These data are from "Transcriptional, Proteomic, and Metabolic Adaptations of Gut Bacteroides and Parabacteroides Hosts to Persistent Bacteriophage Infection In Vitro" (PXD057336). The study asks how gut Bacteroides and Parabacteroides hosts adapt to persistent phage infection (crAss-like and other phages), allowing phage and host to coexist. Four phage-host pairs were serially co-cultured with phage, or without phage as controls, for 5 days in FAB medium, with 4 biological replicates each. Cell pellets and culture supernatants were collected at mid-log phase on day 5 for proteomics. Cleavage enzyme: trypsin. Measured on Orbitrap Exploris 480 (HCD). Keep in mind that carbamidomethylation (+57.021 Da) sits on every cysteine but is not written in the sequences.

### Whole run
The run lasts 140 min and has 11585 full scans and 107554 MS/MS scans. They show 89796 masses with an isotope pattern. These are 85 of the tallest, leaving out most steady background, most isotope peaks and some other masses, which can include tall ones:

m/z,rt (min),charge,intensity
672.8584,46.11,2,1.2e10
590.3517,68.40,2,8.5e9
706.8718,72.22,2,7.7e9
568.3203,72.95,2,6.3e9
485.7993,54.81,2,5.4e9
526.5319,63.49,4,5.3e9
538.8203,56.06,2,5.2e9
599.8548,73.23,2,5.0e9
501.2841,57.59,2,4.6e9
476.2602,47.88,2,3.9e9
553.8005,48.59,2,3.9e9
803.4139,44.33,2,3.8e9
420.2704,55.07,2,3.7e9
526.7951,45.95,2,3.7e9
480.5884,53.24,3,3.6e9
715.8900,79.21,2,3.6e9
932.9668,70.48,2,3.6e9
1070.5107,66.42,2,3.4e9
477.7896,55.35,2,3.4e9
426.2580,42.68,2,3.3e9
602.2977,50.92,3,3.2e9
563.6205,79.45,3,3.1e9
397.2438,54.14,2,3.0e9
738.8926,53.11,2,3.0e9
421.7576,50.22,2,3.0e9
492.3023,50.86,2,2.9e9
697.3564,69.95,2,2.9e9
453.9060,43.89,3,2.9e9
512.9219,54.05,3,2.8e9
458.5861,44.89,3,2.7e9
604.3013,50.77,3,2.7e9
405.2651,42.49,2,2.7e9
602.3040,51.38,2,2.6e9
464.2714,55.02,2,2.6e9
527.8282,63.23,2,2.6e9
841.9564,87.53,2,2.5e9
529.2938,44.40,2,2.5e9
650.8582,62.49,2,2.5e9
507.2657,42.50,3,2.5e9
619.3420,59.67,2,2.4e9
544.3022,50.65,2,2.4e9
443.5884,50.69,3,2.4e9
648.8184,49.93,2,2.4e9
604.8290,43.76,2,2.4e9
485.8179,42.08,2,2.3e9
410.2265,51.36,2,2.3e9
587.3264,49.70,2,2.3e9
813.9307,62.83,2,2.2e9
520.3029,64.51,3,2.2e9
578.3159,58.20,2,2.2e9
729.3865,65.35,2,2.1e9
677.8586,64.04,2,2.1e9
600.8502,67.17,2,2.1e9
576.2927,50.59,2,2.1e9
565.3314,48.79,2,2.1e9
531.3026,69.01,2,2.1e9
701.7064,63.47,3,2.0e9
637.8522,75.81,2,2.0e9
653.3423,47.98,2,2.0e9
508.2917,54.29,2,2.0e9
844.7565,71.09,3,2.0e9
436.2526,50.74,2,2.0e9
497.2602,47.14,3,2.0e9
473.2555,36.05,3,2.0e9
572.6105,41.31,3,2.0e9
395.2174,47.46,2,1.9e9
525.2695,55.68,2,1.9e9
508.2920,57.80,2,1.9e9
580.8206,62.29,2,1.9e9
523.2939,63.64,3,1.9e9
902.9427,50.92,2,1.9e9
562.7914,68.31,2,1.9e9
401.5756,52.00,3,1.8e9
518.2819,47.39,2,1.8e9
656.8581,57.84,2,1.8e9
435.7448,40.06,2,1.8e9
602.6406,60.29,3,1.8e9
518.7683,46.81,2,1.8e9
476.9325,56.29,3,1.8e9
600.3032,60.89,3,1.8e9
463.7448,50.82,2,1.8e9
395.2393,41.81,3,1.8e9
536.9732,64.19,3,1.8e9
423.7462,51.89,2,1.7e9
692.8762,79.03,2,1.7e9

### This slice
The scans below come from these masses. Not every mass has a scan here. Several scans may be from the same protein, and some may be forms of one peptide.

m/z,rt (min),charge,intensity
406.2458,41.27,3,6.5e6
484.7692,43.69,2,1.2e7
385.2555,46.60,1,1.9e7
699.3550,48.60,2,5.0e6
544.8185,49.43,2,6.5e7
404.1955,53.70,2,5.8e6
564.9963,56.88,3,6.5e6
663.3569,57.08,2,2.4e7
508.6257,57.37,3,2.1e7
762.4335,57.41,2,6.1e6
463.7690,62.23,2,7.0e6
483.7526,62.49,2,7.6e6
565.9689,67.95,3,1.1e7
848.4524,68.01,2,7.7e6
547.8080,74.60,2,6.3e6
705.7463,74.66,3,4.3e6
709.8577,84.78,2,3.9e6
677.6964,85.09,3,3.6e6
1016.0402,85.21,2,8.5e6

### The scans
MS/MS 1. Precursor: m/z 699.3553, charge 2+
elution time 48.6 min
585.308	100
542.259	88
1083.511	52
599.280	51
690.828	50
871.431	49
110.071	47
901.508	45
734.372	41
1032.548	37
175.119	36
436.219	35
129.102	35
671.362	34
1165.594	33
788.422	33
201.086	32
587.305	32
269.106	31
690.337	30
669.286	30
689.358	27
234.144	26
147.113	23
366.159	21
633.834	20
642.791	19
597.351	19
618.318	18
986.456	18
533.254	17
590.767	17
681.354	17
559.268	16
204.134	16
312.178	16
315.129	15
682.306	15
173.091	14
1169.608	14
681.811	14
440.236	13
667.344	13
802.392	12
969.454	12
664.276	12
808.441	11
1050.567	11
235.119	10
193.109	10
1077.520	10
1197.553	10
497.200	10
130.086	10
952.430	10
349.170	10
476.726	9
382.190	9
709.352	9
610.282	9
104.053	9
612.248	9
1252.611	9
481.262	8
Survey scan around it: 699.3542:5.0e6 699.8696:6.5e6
Plausible peptides:
1. MPHMLVAGATGQGK (99%)
From: DNA translocase SpoIIIE (spoIIIE, A0A6N2WGB6, Bacteroides intestinalis)
Labelled peaks:
585.31: y12^2+
110.07: imm(H)
901.51: y10
1032.55: y11
129.10: y1-18
788.42: y9
689.36: y8
147.11: y1
366.16: b3
633.83: y13^2+
618.32: y7
681.35: a6
204.13: y2
1169.61: y12
497.20: b4
130.09: y1-17
382.19: int(HML)
709.35: b6
610.28: b5
104.05: imm(M)
481.26: int(HMLV)

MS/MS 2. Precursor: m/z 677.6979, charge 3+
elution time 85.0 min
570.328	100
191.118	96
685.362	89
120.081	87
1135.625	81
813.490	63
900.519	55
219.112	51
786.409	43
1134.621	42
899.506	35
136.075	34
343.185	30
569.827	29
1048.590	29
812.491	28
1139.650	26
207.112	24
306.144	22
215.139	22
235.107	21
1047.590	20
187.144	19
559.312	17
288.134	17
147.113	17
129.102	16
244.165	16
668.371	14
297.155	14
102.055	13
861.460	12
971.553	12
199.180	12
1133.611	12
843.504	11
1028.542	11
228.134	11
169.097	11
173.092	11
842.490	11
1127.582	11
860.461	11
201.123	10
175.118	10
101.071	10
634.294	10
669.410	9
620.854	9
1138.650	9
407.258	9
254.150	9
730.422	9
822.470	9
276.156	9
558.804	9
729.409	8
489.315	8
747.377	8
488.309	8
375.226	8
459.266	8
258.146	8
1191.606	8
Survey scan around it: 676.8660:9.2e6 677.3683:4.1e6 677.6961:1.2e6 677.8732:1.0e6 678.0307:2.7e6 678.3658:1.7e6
Plausible peptides:
1. ATVGPTVTLYEITPEQGVR (90%)
From: DNA translocase SpoIIIE (spoIIIE, A0A6N2WGB6, Bacteroides intestinalis)
Labelled peaks:
685.36: y6
786.41: y7
136.08: imm(Y)
343.19: y6^2+
244.17: a3
102.06: imm(E)
1028.54: y9
173.09: b2
175.12: y1
101.07: imm(Q)
254.15: b3-18
822.47: b9-18
459.27: y4
258.15: int(TVG)
1191.61: y10
Likely interfering peptide: AFSFSPQVLVEK/2 at m/z 676.37, with y1 147.11, b2 219.11, y2 276.16, b3 306.14, y3 375.23, y4 488.31, y7 812.49

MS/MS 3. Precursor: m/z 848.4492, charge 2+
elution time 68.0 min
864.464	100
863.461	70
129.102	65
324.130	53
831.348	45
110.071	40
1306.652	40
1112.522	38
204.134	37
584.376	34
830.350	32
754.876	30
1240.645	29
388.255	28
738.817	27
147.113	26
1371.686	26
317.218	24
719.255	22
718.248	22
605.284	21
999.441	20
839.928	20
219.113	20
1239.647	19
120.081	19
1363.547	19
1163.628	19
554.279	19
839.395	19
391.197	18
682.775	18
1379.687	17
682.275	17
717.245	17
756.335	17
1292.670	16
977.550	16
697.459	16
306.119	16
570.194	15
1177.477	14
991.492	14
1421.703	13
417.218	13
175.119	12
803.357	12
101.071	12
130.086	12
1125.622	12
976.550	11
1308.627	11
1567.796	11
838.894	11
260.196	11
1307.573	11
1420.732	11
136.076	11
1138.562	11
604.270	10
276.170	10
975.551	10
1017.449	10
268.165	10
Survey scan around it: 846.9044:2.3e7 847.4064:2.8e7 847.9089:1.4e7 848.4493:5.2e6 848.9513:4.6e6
Plausible peptides:
1. KFQESTYDLPVALGK (99%)
From: DNA translocase SpoIIIE (spoIIIE, A0A6N2WGB6, Bacteroides intestinalis)
Labelled peaks:
129.10: y1-18
1112.52: b9
204.13: y2
584.38: y6
388.26: y4
147.11: y1
317.22: y3
999.44: b8
120.08: imm(F)
1163.63: y11
1379.69: b12
1292.67: y12
697.46: y7
101.07: imm(Q)
130.09: y1-17
1567.80: y14
1420.73: y13
136.08: imm(Y)
276.17: b2
975.55: y9
268.17: int(PVA)
Likely interfering peptide: GEHMDFIPGSYAQIK/2 at m/z 846.90, with y2 260.20, b3 324.13, b5 570.19, b7 830.35, y8 863.46, y9 976.55

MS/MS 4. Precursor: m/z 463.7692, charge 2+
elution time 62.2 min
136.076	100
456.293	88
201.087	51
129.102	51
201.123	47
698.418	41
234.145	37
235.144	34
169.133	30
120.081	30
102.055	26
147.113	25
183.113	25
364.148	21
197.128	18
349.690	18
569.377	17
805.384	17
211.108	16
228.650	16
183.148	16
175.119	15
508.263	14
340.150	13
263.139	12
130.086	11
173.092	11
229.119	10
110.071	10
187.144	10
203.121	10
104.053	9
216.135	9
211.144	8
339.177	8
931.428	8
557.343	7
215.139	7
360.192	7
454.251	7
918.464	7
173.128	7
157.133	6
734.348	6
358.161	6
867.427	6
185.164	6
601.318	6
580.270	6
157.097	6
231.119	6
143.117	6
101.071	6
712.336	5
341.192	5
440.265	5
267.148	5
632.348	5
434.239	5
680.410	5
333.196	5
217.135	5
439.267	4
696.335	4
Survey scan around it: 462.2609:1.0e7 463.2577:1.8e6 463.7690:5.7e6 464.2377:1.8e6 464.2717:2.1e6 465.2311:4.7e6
Plausible peptides:
1. EVELPIAR (99%)
From: DNA translocase SpoIIIE (spoIIIE, A0A6N2WGB6, Bacteroides intestinalis)
Labelled peaks:
456.29: y4
201.12: a2
698.42: y6
102.06: a1
569.38: y5
211.11: b2-18
228.65: y4^2+
175.12: y1
340.15: b3-18
229.12: b2
358.16: b3
680.41: y6-18
439.27: y4-17

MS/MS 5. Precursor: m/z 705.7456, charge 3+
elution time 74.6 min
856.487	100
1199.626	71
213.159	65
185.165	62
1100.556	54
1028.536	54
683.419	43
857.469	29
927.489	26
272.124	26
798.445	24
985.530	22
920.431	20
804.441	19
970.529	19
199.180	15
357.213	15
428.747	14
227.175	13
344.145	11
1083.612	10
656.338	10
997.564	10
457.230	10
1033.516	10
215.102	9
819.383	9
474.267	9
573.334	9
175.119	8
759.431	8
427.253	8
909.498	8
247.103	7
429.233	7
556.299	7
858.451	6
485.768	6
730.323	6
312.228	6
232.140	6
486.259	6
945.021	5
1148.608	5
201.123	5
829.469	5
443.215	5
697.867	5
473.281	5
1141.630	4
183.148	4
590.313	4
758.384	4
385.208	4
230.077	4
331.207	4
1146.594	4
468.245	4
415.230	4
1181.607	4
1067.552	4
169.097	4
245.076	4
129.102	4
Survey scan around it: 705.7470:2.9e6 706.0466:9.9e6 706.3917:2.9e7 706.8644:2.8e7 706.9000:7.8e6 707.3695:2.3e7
Plausible peptides:
1. IIAPIPGKGTIGIEVPNSNPK (60%)
From: DNA translocase SpoIIIE (spoIIIE, A0A6N2WGB6, Bacteroides intestinalis), if the peptide is right
Labelled peaks:
804.44: y16^2+
199.18: a2
227.18: b2
656.34: y6
909.50: y18^2+
945.02: y19^2+
129.10: y1-18
Likely interfering peptide: IVVDEPSVVALDR/2 at m/z 706.39, with y1 175.12, b2 213.16, b3 312.23, b4 427.25, y4 474.27, b5 556.30, y5 573.33, y7 759.43, y8 856.49, y9 985.53, y10 1100.56, y11 1199.63

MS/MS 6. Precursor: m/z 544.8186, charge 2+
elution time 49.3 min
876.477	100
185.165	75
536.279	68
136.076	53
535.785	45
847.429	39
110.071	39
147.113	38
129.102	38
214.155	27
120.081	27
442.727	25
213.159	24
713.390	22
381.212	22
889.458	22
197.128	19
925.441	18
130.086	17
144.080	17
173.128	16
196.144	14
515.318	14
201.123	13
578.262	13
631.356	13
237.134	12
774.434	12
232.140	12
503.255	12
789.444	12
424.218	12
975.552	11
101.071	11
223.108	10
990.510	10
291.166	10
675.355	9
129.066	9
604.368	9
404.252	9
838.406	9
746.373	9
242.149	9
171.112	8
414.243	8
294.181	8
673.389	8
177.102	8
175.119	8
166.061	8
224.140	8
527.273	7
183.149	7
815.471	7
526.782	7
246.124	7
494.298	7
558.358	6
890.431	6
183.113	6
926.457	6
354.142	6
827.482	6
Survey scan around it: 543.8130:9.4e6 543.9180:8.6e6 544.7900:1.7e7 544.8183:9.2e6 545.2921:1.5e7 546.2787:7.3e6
Plausible peptides:
1. IVSGQSIIGSK (99%)
From: DNA translocase SpoIIIE (spoIIIE, A0A6N2WGB6, Bacteroides intestinalis)
Labelled peaks:
876.48: y9
185.17: a2
147.11: y1
129.10: y1-18
213.16: b2
130.09: y1-17
789.44: y8
975.55: y10
101.07: imm(Q)
291.17: y3
604.37: y6
404.25: y4
Likely interfering peptide: QITDHISFK/2 at m/z 544.79, with b2 242.15, y2 294.18, y3 381.21, y4 494.30, y5 631.36, y7 847.43

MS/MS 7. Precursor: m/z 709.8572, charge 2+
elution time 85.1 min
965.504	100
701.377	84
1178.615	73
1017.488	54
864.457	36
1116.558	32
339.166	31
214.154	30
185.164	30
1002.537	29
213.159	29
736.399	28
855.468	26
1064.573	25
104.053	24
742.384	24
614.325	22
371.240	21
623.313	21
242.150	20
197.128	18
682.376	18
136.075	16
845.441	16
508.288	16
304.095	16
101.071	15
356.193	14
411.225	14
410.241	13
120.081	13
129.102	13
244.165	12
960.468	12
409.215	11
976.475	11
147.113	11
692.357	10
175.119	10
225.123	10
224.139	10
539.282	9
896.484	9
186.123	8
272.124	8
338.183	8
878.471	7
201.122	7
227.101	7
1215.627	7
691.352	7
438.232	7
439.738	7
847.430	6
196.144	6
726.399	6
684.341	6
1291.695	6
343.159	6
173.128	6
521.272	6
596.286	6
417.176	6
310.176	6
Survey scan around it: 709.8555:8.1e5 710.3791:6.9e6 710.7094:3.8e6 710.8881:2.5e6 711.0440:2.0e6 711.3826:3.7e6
Plausible peptides:
1. GDMLFLQGADPVR (99%)
From: DNA translocase SpoIIIE (spoIIIE, A0A6N2WGB6, Bacteroides intestinalis)
Labelled peaks:
1002.54: y9
855.47: y8
104.05: imm(M)
742.38: y7
614.33: y6
371.24: y3
304.10: b3
101.07: imm(Q)
120.08: imm(F)
175.12: y1
417.18: b4
Likely interfering peptide: IVISQANSTVVGDYGTITYK/3 at m/z 710.37, with y1 147.11, b2 213.16, y2 310.18, y3 411.23, y6 682.38, y7 845.44, y8 960.47, y9 1017.49, y10 1116.56, y11 1215.63

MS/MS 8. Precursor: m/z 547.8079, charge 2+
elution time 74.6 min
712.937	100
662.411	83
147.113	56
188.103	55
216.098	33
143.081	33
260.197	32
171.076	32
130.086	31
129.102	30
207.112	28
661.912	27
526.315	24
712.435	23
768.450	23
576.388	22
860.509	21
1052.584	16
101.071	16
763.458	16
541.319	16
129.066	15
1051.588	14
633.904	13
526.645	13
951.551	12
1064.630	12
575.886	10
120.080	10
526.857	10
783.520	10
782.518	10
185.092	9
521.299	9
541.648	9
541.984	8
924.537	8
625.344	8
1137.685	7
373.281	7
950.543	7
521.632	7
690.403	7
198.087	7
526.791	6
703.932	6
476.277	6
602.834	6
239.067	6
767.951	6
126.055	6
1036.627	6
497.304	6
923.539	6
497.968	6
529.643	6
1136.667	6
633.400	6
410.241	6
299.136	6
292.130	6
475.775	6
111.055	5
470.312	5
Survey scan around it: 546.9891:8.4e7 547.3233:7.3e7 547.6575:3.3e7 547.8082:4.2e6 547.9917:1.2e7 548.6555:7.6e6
Plausible peptides:
1. SFGIEISTIK (99%)
From: DNA translocase SpoIIIE (spoIIIE, A0A6N2WGB6, Bacteroides intestinalis)
Labelled peaks:
147.11: y1
260.20: y2
130.09: y1-17
129.10: y1-18
207.11: a2
860.51: y8
120.08: imm(F)
690.40: y6
292.13: b3

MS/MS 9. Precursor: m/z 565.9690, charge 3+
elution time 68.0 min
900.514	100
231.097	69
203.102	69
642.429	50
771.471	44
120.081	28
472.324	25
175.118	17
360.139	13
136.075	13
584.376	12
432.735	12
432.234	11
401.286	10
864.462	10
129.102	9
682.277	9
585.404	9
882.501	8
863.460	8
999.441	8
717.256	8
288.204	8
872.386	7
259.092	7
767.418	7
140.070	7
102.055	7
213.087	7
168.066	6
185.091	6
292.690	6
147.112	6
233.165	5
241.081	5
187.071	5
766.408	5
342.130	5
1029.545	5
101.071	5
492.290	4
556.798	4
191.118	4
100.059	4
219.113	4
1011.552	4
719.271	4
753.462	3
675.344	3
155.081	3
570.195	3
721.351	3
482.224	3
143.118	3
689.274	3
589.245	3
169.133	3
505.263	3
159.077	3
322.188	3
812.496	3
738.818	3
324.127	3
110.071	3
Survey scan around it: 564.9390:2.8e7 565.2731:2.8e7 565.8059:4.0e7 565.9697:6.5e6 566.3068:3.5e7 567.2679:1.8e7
Same neutral mass as scan 3, at another charge and at about the same time. Recurring here: scan 3's b8, y1 and y6.
Plausible peptides:
1. KFQESTYDLPVALGK (90%)
From: DNA translocase SpoIIIE (spoIIIE, A0A6N2WGB6, Bacteroides intestinalis)
Labelled peaks:
120.08: imm(F)
136.08: imm(Y)
584.38: y6
129.10: y1-18
999.44: b8
102.06: imm(E)
292.69: y6^2+
147.11: y1
101.07: imm(Q)
721.35: b6
Likely interfering peptide: TEEEGLALIR/2 at m/z 565.80, with y1 175.12, b2 231.10, y2 288.20, b3 360.14, y3 401.29, y4 472.32, y5 585.40, y6 642.43, y7 771.47, y8 900.51

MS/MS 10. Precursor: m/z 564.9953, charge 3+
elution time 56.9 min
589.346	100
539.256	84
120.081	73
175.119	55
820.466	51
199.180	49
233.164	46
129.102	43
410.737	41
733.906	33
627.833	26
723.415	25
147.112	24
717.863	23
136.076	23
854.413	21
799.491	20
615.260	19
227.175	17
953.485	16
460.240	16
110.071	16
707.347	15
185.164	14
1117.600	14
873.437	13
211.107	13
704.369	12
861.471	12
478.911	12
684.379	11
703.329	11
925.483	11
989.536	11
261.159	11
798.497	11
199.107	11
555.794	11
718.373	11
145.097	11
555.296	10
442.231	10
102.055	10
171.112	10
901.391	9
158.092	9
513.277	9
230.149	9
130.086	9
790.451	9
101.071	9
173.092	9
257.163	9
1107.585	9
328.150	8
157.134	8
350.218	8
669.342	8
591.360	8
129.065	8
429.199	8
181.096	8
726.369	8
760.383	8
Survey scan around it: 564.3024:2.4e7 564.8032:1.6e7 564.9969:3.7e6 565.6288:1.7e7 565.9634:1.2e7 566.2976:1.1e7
Plausible peptides:
1. LIVIHQQGSTSLIQR (99%)
From: DNA translocase SpoIIIE (spoIIIE, A0A6N2WGB6, Bacteroides intestinalis)
Labelled peaks:
175.12: y1
199.18: a2
733.91: y13^2+
627.83: y11^2+
227.18: b2
110.07: imm(H)
1117.60: y10
861.47: y8
684.38: y12^2+
989.54: y9
158.09: y1-17
790.45: y14^2+
101.07: imm(Q)
350.22: int(VIH)
Likely interfering peptide: FLPTETGEPPLGHATK/3 at m/z 565.63, with y1 147.11, b2 261.16, y5 513.28, y7 723.42, y8 820.47, y11 1107.59

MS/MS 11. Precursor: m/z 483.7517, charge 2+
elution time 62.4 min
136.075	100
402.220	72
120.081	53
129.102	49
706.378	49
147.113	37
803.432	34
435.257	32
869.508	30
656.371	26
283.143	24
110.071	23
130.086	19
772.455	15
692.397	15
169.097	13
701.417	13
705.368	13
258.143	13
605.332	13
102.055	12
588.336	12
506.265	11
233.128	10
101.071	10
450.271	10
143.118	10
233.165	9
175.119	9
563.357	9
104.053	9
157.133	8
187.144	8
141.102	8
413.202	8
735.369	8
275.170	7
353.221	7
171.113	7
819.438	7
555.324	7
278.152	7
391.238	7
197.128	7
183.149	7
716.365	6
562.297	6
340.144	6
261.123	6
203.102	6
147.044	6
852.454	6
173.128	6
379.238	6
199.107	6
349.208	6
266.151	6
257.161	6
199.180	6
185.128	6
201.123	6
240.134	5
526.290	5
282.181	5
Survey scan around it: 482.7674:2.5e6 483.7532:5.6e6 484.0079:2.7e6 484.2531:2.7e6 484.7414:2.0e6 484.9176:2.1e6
Plausible peptides:
1. YPTVDLMK (99%)
From: DNA translocase SpoIIIE (spoIIIE, A0A6N2WGB6, Bacteroides intestinalis)
Labelled peaks:
136.08: imm(Y)
402.22: y7^2+
129.10: y1-18
706.38: y6
147.11: y1
803.43: y7
130.09: y1-17
605.33: y5
506.27: y4
233.13: a2
104.05: imm(M)
413.20: int(PTVD)
278.15: y2
391.24: y3
261.12: b2
526.29: int(PTVDL)

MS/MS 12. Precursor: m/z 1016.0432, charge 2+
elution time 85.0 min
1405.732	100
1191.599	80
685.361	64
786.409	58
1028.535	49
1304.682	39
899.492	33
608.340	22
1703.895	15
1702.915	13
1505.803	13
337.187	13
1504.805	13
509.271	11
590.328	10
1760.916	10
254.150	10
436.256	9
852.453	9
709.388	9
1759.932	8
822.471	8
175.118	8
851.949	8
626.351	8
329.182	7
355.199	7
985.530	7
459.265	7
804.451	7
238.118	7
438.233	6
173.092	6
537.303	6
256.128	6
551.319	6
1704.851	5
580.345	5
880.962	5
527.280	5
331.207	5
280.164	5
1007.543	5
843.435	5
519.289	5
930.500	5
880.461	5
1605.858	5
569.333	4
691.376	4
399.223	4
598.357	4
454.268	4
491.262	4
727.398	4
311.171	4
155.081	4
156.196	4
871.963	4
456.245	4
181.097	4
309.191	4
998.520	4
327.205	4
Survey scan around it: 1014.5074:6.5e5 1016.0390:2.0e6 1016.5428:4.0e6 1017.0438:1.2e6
The same neutral mass as scan 2, at another charge and at about the same time. Shared peaks include that scan's b2, y1, y4, y6, y7, y9 and y10.
Plausible peptides:
1. ATVGPTVTLYEITPEQGVR (99%)
From: DNA translocase SpoIIIE (spoIIIE, A0A6N2WGB6, Bacteroides intestinalis)
Labelled peaks:
1405.73: y12
1191.60: y10
685.36: y6
786.41: y7
1028.54: y9
1304.68: y11
899.49: y8
608.34: b7-18
1702.92: y15
1505.80: y13 iso1
1504.81: y13
509.27: b6-18
254.15: b3-18
852.45: y15^2+ iso1
709.39: b8-18
1759.93: y16
822.47: b9-18
175.12: y1
851.95: y15^2+
626.35: b7
329.18: b4
355.20: int(TVGP)
985.53: b10-18
459.27: y4
238.12: int(GPT-18)
173.09: b2
256.13: int(GPT)
880.96: y16^2+ iso1
527.28: b6
331.21: y3
843.44: y15-17^2+
880.46: y16^2+
1605.86: y14
399.22: int(PTVT)
598.36: a7
727.40: b8
311.17: b4-18
155.08: b2-18
871.96: y16-17^2+

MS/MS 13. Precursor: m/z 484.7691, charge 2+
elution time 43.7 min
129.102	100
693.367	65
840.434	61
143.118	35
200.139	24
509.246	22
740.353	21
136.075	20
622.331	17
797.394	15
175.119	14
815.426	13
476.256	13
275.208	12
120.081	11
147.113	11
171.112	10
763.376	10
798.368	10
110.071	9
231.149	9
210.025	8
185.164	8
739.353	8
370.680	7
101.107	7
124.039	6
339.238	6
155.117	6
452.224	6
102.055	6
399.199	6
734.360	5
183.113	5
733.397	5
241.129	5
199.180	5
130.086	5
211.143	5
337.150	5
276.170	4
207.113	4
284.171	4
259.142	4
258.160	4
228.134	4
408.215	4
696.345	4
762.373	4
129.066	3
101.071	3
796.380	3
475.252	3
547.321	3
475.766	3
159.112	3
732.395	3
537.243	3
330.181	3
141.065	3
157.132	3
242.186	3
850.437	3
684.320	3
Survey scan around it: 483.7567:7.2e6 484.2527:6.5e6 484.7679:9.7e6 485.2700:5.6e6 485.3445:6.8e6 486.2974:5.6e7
Plausible peptides:
1. KFAIGYNR (99%)
From: DNA translocase SpoIIIE (spoIIIE, A0A6N2WGB6, Bacteroides intestinalis)
Labelled peaks:
693.37: y6
840.43: y7
509.25: y4
136.08: imm(Y)
622.33: y5
175.12: y1
476.26: p-17^2+
120.08: imm(F)
101.11: a1
452.22: y3
276.17: b2
259.14: b2-17
258.16: b2-18
475.77: p-18^2+
330.18: b3-17

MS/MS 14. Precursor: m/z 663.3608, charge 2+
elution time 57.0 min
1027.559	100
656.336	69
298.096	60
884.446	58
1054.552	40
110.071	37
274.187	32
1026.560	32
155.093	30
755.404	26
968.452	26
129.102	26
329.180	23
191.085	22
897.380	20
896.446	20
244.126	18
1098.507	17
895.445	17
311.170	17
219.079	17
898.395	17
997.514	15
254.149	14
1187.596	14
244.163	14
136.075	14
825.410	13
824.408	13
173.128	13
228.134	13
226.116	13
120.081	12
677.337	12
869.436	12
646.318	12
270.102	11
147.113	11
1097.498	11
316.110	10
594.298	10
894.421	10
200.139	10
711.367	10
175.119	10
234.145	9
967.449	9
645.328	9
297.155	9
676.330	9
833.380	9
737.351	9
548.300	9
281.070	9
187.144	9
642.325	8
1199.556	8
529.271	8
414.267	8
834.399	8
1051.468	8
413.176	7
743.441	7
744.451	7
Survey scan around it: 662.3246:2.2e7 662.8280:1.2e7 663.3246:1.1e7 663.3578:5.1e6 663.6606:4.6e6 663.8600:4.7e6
Plausible peptides:
1. GTIGIEVPNSNPK (90%)
From: DNA translocase SpoIIIE (spoIIIE, A0A6N2WGB6, Bacteroides intestinalis)
Labelled peaks:
656.34: y6
884.45: y8
1054.55: y10
755.40: y7
129.10: y1-18
329.18: b4
311.17: b4-18
254.15: b3-18
244.16: y2
147.11: y1
413.18: int(PNSN)
Likely interfering peptide: M(ox)ATIDKLTNDGTYSNLSK/3 at m/z 663.32, with b2 219.08, y2 234.15, y5 548.30, b6 676.33, y6 711.37, y8 869.44, y10 1098.51, y11 1199.56

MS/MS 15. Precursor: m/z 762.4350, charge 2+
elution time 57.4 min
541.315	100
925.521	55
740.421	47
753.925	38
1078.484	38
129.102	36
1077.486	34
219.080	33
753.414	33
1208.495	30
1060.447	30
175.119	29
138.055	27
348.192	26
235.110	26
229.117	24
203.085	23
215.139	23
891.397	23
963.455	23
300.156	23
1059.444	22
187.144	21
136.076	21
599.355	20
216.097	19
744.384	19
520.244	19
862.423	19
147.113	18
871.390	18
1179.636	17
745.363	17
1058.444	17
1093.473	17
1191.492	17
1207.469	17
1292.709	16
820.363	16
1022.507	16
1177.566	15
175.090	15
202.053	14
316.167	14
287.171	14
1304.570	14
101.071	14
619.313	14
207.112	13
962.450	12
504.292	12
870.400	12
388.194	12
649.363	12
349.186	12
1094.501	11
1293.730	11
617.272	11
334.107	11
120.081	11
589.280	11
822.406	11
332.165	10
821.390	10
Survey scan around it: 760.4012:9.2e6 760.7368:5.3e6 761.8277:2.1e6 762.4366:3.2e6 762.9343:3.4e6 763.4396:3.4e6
Plausible peptides:
1. TILDRPGANQLIGR (99%)
From: DNA translocase SpoIIIE (spoIIIE, A0A6N2WGB6, Bacteroides intestinalis)
Labelled peaks:
541.32: y10^2+
925.52: y9
753.93: p-17^2+
753.41: b7
175.12: y1
215.14: b2
187.14: a2
599.36: b5
1179.64: b11
1292.71: b12
101.07: imm(Q)

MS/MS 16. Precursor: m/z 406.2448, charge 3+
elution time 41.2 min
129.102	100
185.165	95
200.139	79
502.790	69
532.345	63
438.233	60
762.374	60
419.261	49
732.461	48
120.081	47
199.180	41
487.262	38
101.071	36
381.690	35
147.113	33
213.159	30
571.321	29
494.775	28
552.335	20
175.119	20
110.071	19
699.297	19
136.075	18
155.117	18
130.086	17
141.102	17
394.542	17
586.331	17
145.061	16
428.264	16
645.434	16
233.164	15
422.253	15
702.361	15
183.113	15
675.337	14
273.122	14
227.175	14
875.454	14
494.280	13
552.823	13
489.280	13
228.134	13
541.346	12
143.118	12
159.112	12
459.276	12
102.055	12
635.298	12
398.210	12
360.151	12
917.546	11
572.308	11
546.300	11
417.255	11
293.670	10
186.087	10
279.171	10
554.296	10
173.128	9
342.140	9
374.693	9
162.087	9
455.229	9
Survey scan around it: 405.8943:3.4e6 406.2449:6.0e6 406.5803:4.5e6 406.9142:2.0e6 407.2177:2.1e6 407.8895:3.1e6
Compared with scan 6, the neutral mass is about 128.09 Da heavier. Recurring here: scan 6's b2 and y1. Moved by the same mass: scan 6's y3 to 419.26 (y4 here), y4 to 532.35 (y5 here), y6 to 732.46 (y7 here), y8 to 917.55 (y9 here).
Plausible peptides:
1. IVSGQSIIGSKK (99%)
From: DNA translocase SpoIIIE (spoIIIE, A0A6N2WGB6, Bacteroides intestinalis)
Labelled peaks:
129.10: y1-18
185.17: a2
502.79: y10^2+
532.35: y5
419.26: y4
732.46: y7
101.07: imm(Q)
147.11: y1
213.16: b2
552.34: y11^2+
130.09: y1-17
645.43: y6
422.25: y8-17^2+
494.28: y10-17^2+
459.28: y9^2+
360.15: int(SGQS)
917.55: y9
572.31: b6
554.30: b6-18
Likely interfering peptide: NIILSEENRK/3 at m/z 405.89, with b2 228.13, y3 417.26, y4 546.30, y6 762.37, y7 875.45

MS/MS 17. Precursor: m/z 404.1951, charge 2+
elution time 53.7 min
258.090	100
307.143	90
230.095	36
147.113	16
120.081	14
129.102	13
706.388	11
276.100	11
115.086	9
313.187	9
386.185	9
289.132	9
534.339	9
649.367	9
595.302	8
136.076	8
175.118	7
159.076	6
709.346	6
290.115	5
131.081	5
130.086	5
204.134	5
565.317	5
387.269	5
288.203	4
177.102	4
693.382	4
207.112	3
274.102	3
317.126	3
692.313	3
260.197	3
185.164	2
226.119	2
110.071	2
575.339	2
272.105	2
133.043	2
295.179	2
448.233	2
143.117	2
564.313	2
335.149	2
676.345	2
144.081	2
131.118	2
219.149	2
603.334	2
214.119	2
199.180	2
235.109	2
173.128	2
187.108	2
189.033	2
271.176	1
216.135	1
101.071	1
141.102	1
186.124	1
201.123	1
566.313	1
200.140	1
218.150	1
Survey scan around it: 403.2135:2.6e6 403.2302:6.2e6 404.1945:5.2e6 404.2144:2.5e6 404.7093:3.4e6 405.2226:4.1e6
Plausible peptides: no confident match

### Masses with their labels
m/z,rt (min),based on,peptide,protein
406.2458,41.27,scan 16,IVSGQSIIGSKK,spoIIIE
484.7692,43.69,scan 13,KFAIGYNR,spoIIIE
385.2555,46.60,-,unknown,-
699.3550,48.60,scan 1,MPHMLVAGATGQGK,spoIIIE
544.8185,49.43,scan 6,IVSGQSIIGSK,spoIIIE
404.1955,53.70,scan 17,unknown,-
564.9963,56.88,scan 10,LIVIHQQGSTSLIQR,spoIIIE
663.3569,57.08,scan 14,GTIGIEVPNSNPK,spoIIIE
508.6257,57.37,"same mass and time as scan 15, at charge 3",TILDRPGANQLIGR,spoIIIE
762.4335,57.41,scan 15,TILDRPGANQLIGR,spoIIIE
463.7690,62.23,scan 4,EVELPIAR,spoIIIE
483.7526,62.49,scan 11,YPTVDLMK,spoIIIE
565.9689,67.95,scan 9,KFQESTYDLPVALGK,spoIIIE
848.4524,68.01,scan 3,KFQESTYDLPVALGK,spoIIIE
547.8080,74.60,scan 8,SFGIEISTIK,spoIIIE
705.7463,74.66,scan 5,IIAPIPGKGTIGIEVPNSNPK (uncertain),"spoIIIE, if the peptide is right"
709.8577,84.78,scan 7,GDMLFLQGADPVR,spoIIIE
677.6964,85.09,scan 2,ATVGPTVTLYEITPEQGVR,spoIIIE
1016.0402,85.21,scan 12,ATVGPTVTLYEITPEQGVR,spoIIIE

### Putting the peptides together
- Scans 1, 2, 3, 4, 6, 7, 8, 9, 10, 11, 12, 13, 14, 15 and 16: 13 peptides of DNA translocase SpoIIIE (spoIIIE, A0A6N2WGB6, Bacteroides intestinalis). These scans cover residues 345-352, 379-407, 437-475, 489-502, 629-636, 684-710 and 770-792 of its 833 residues. Scan 5 may belong here too.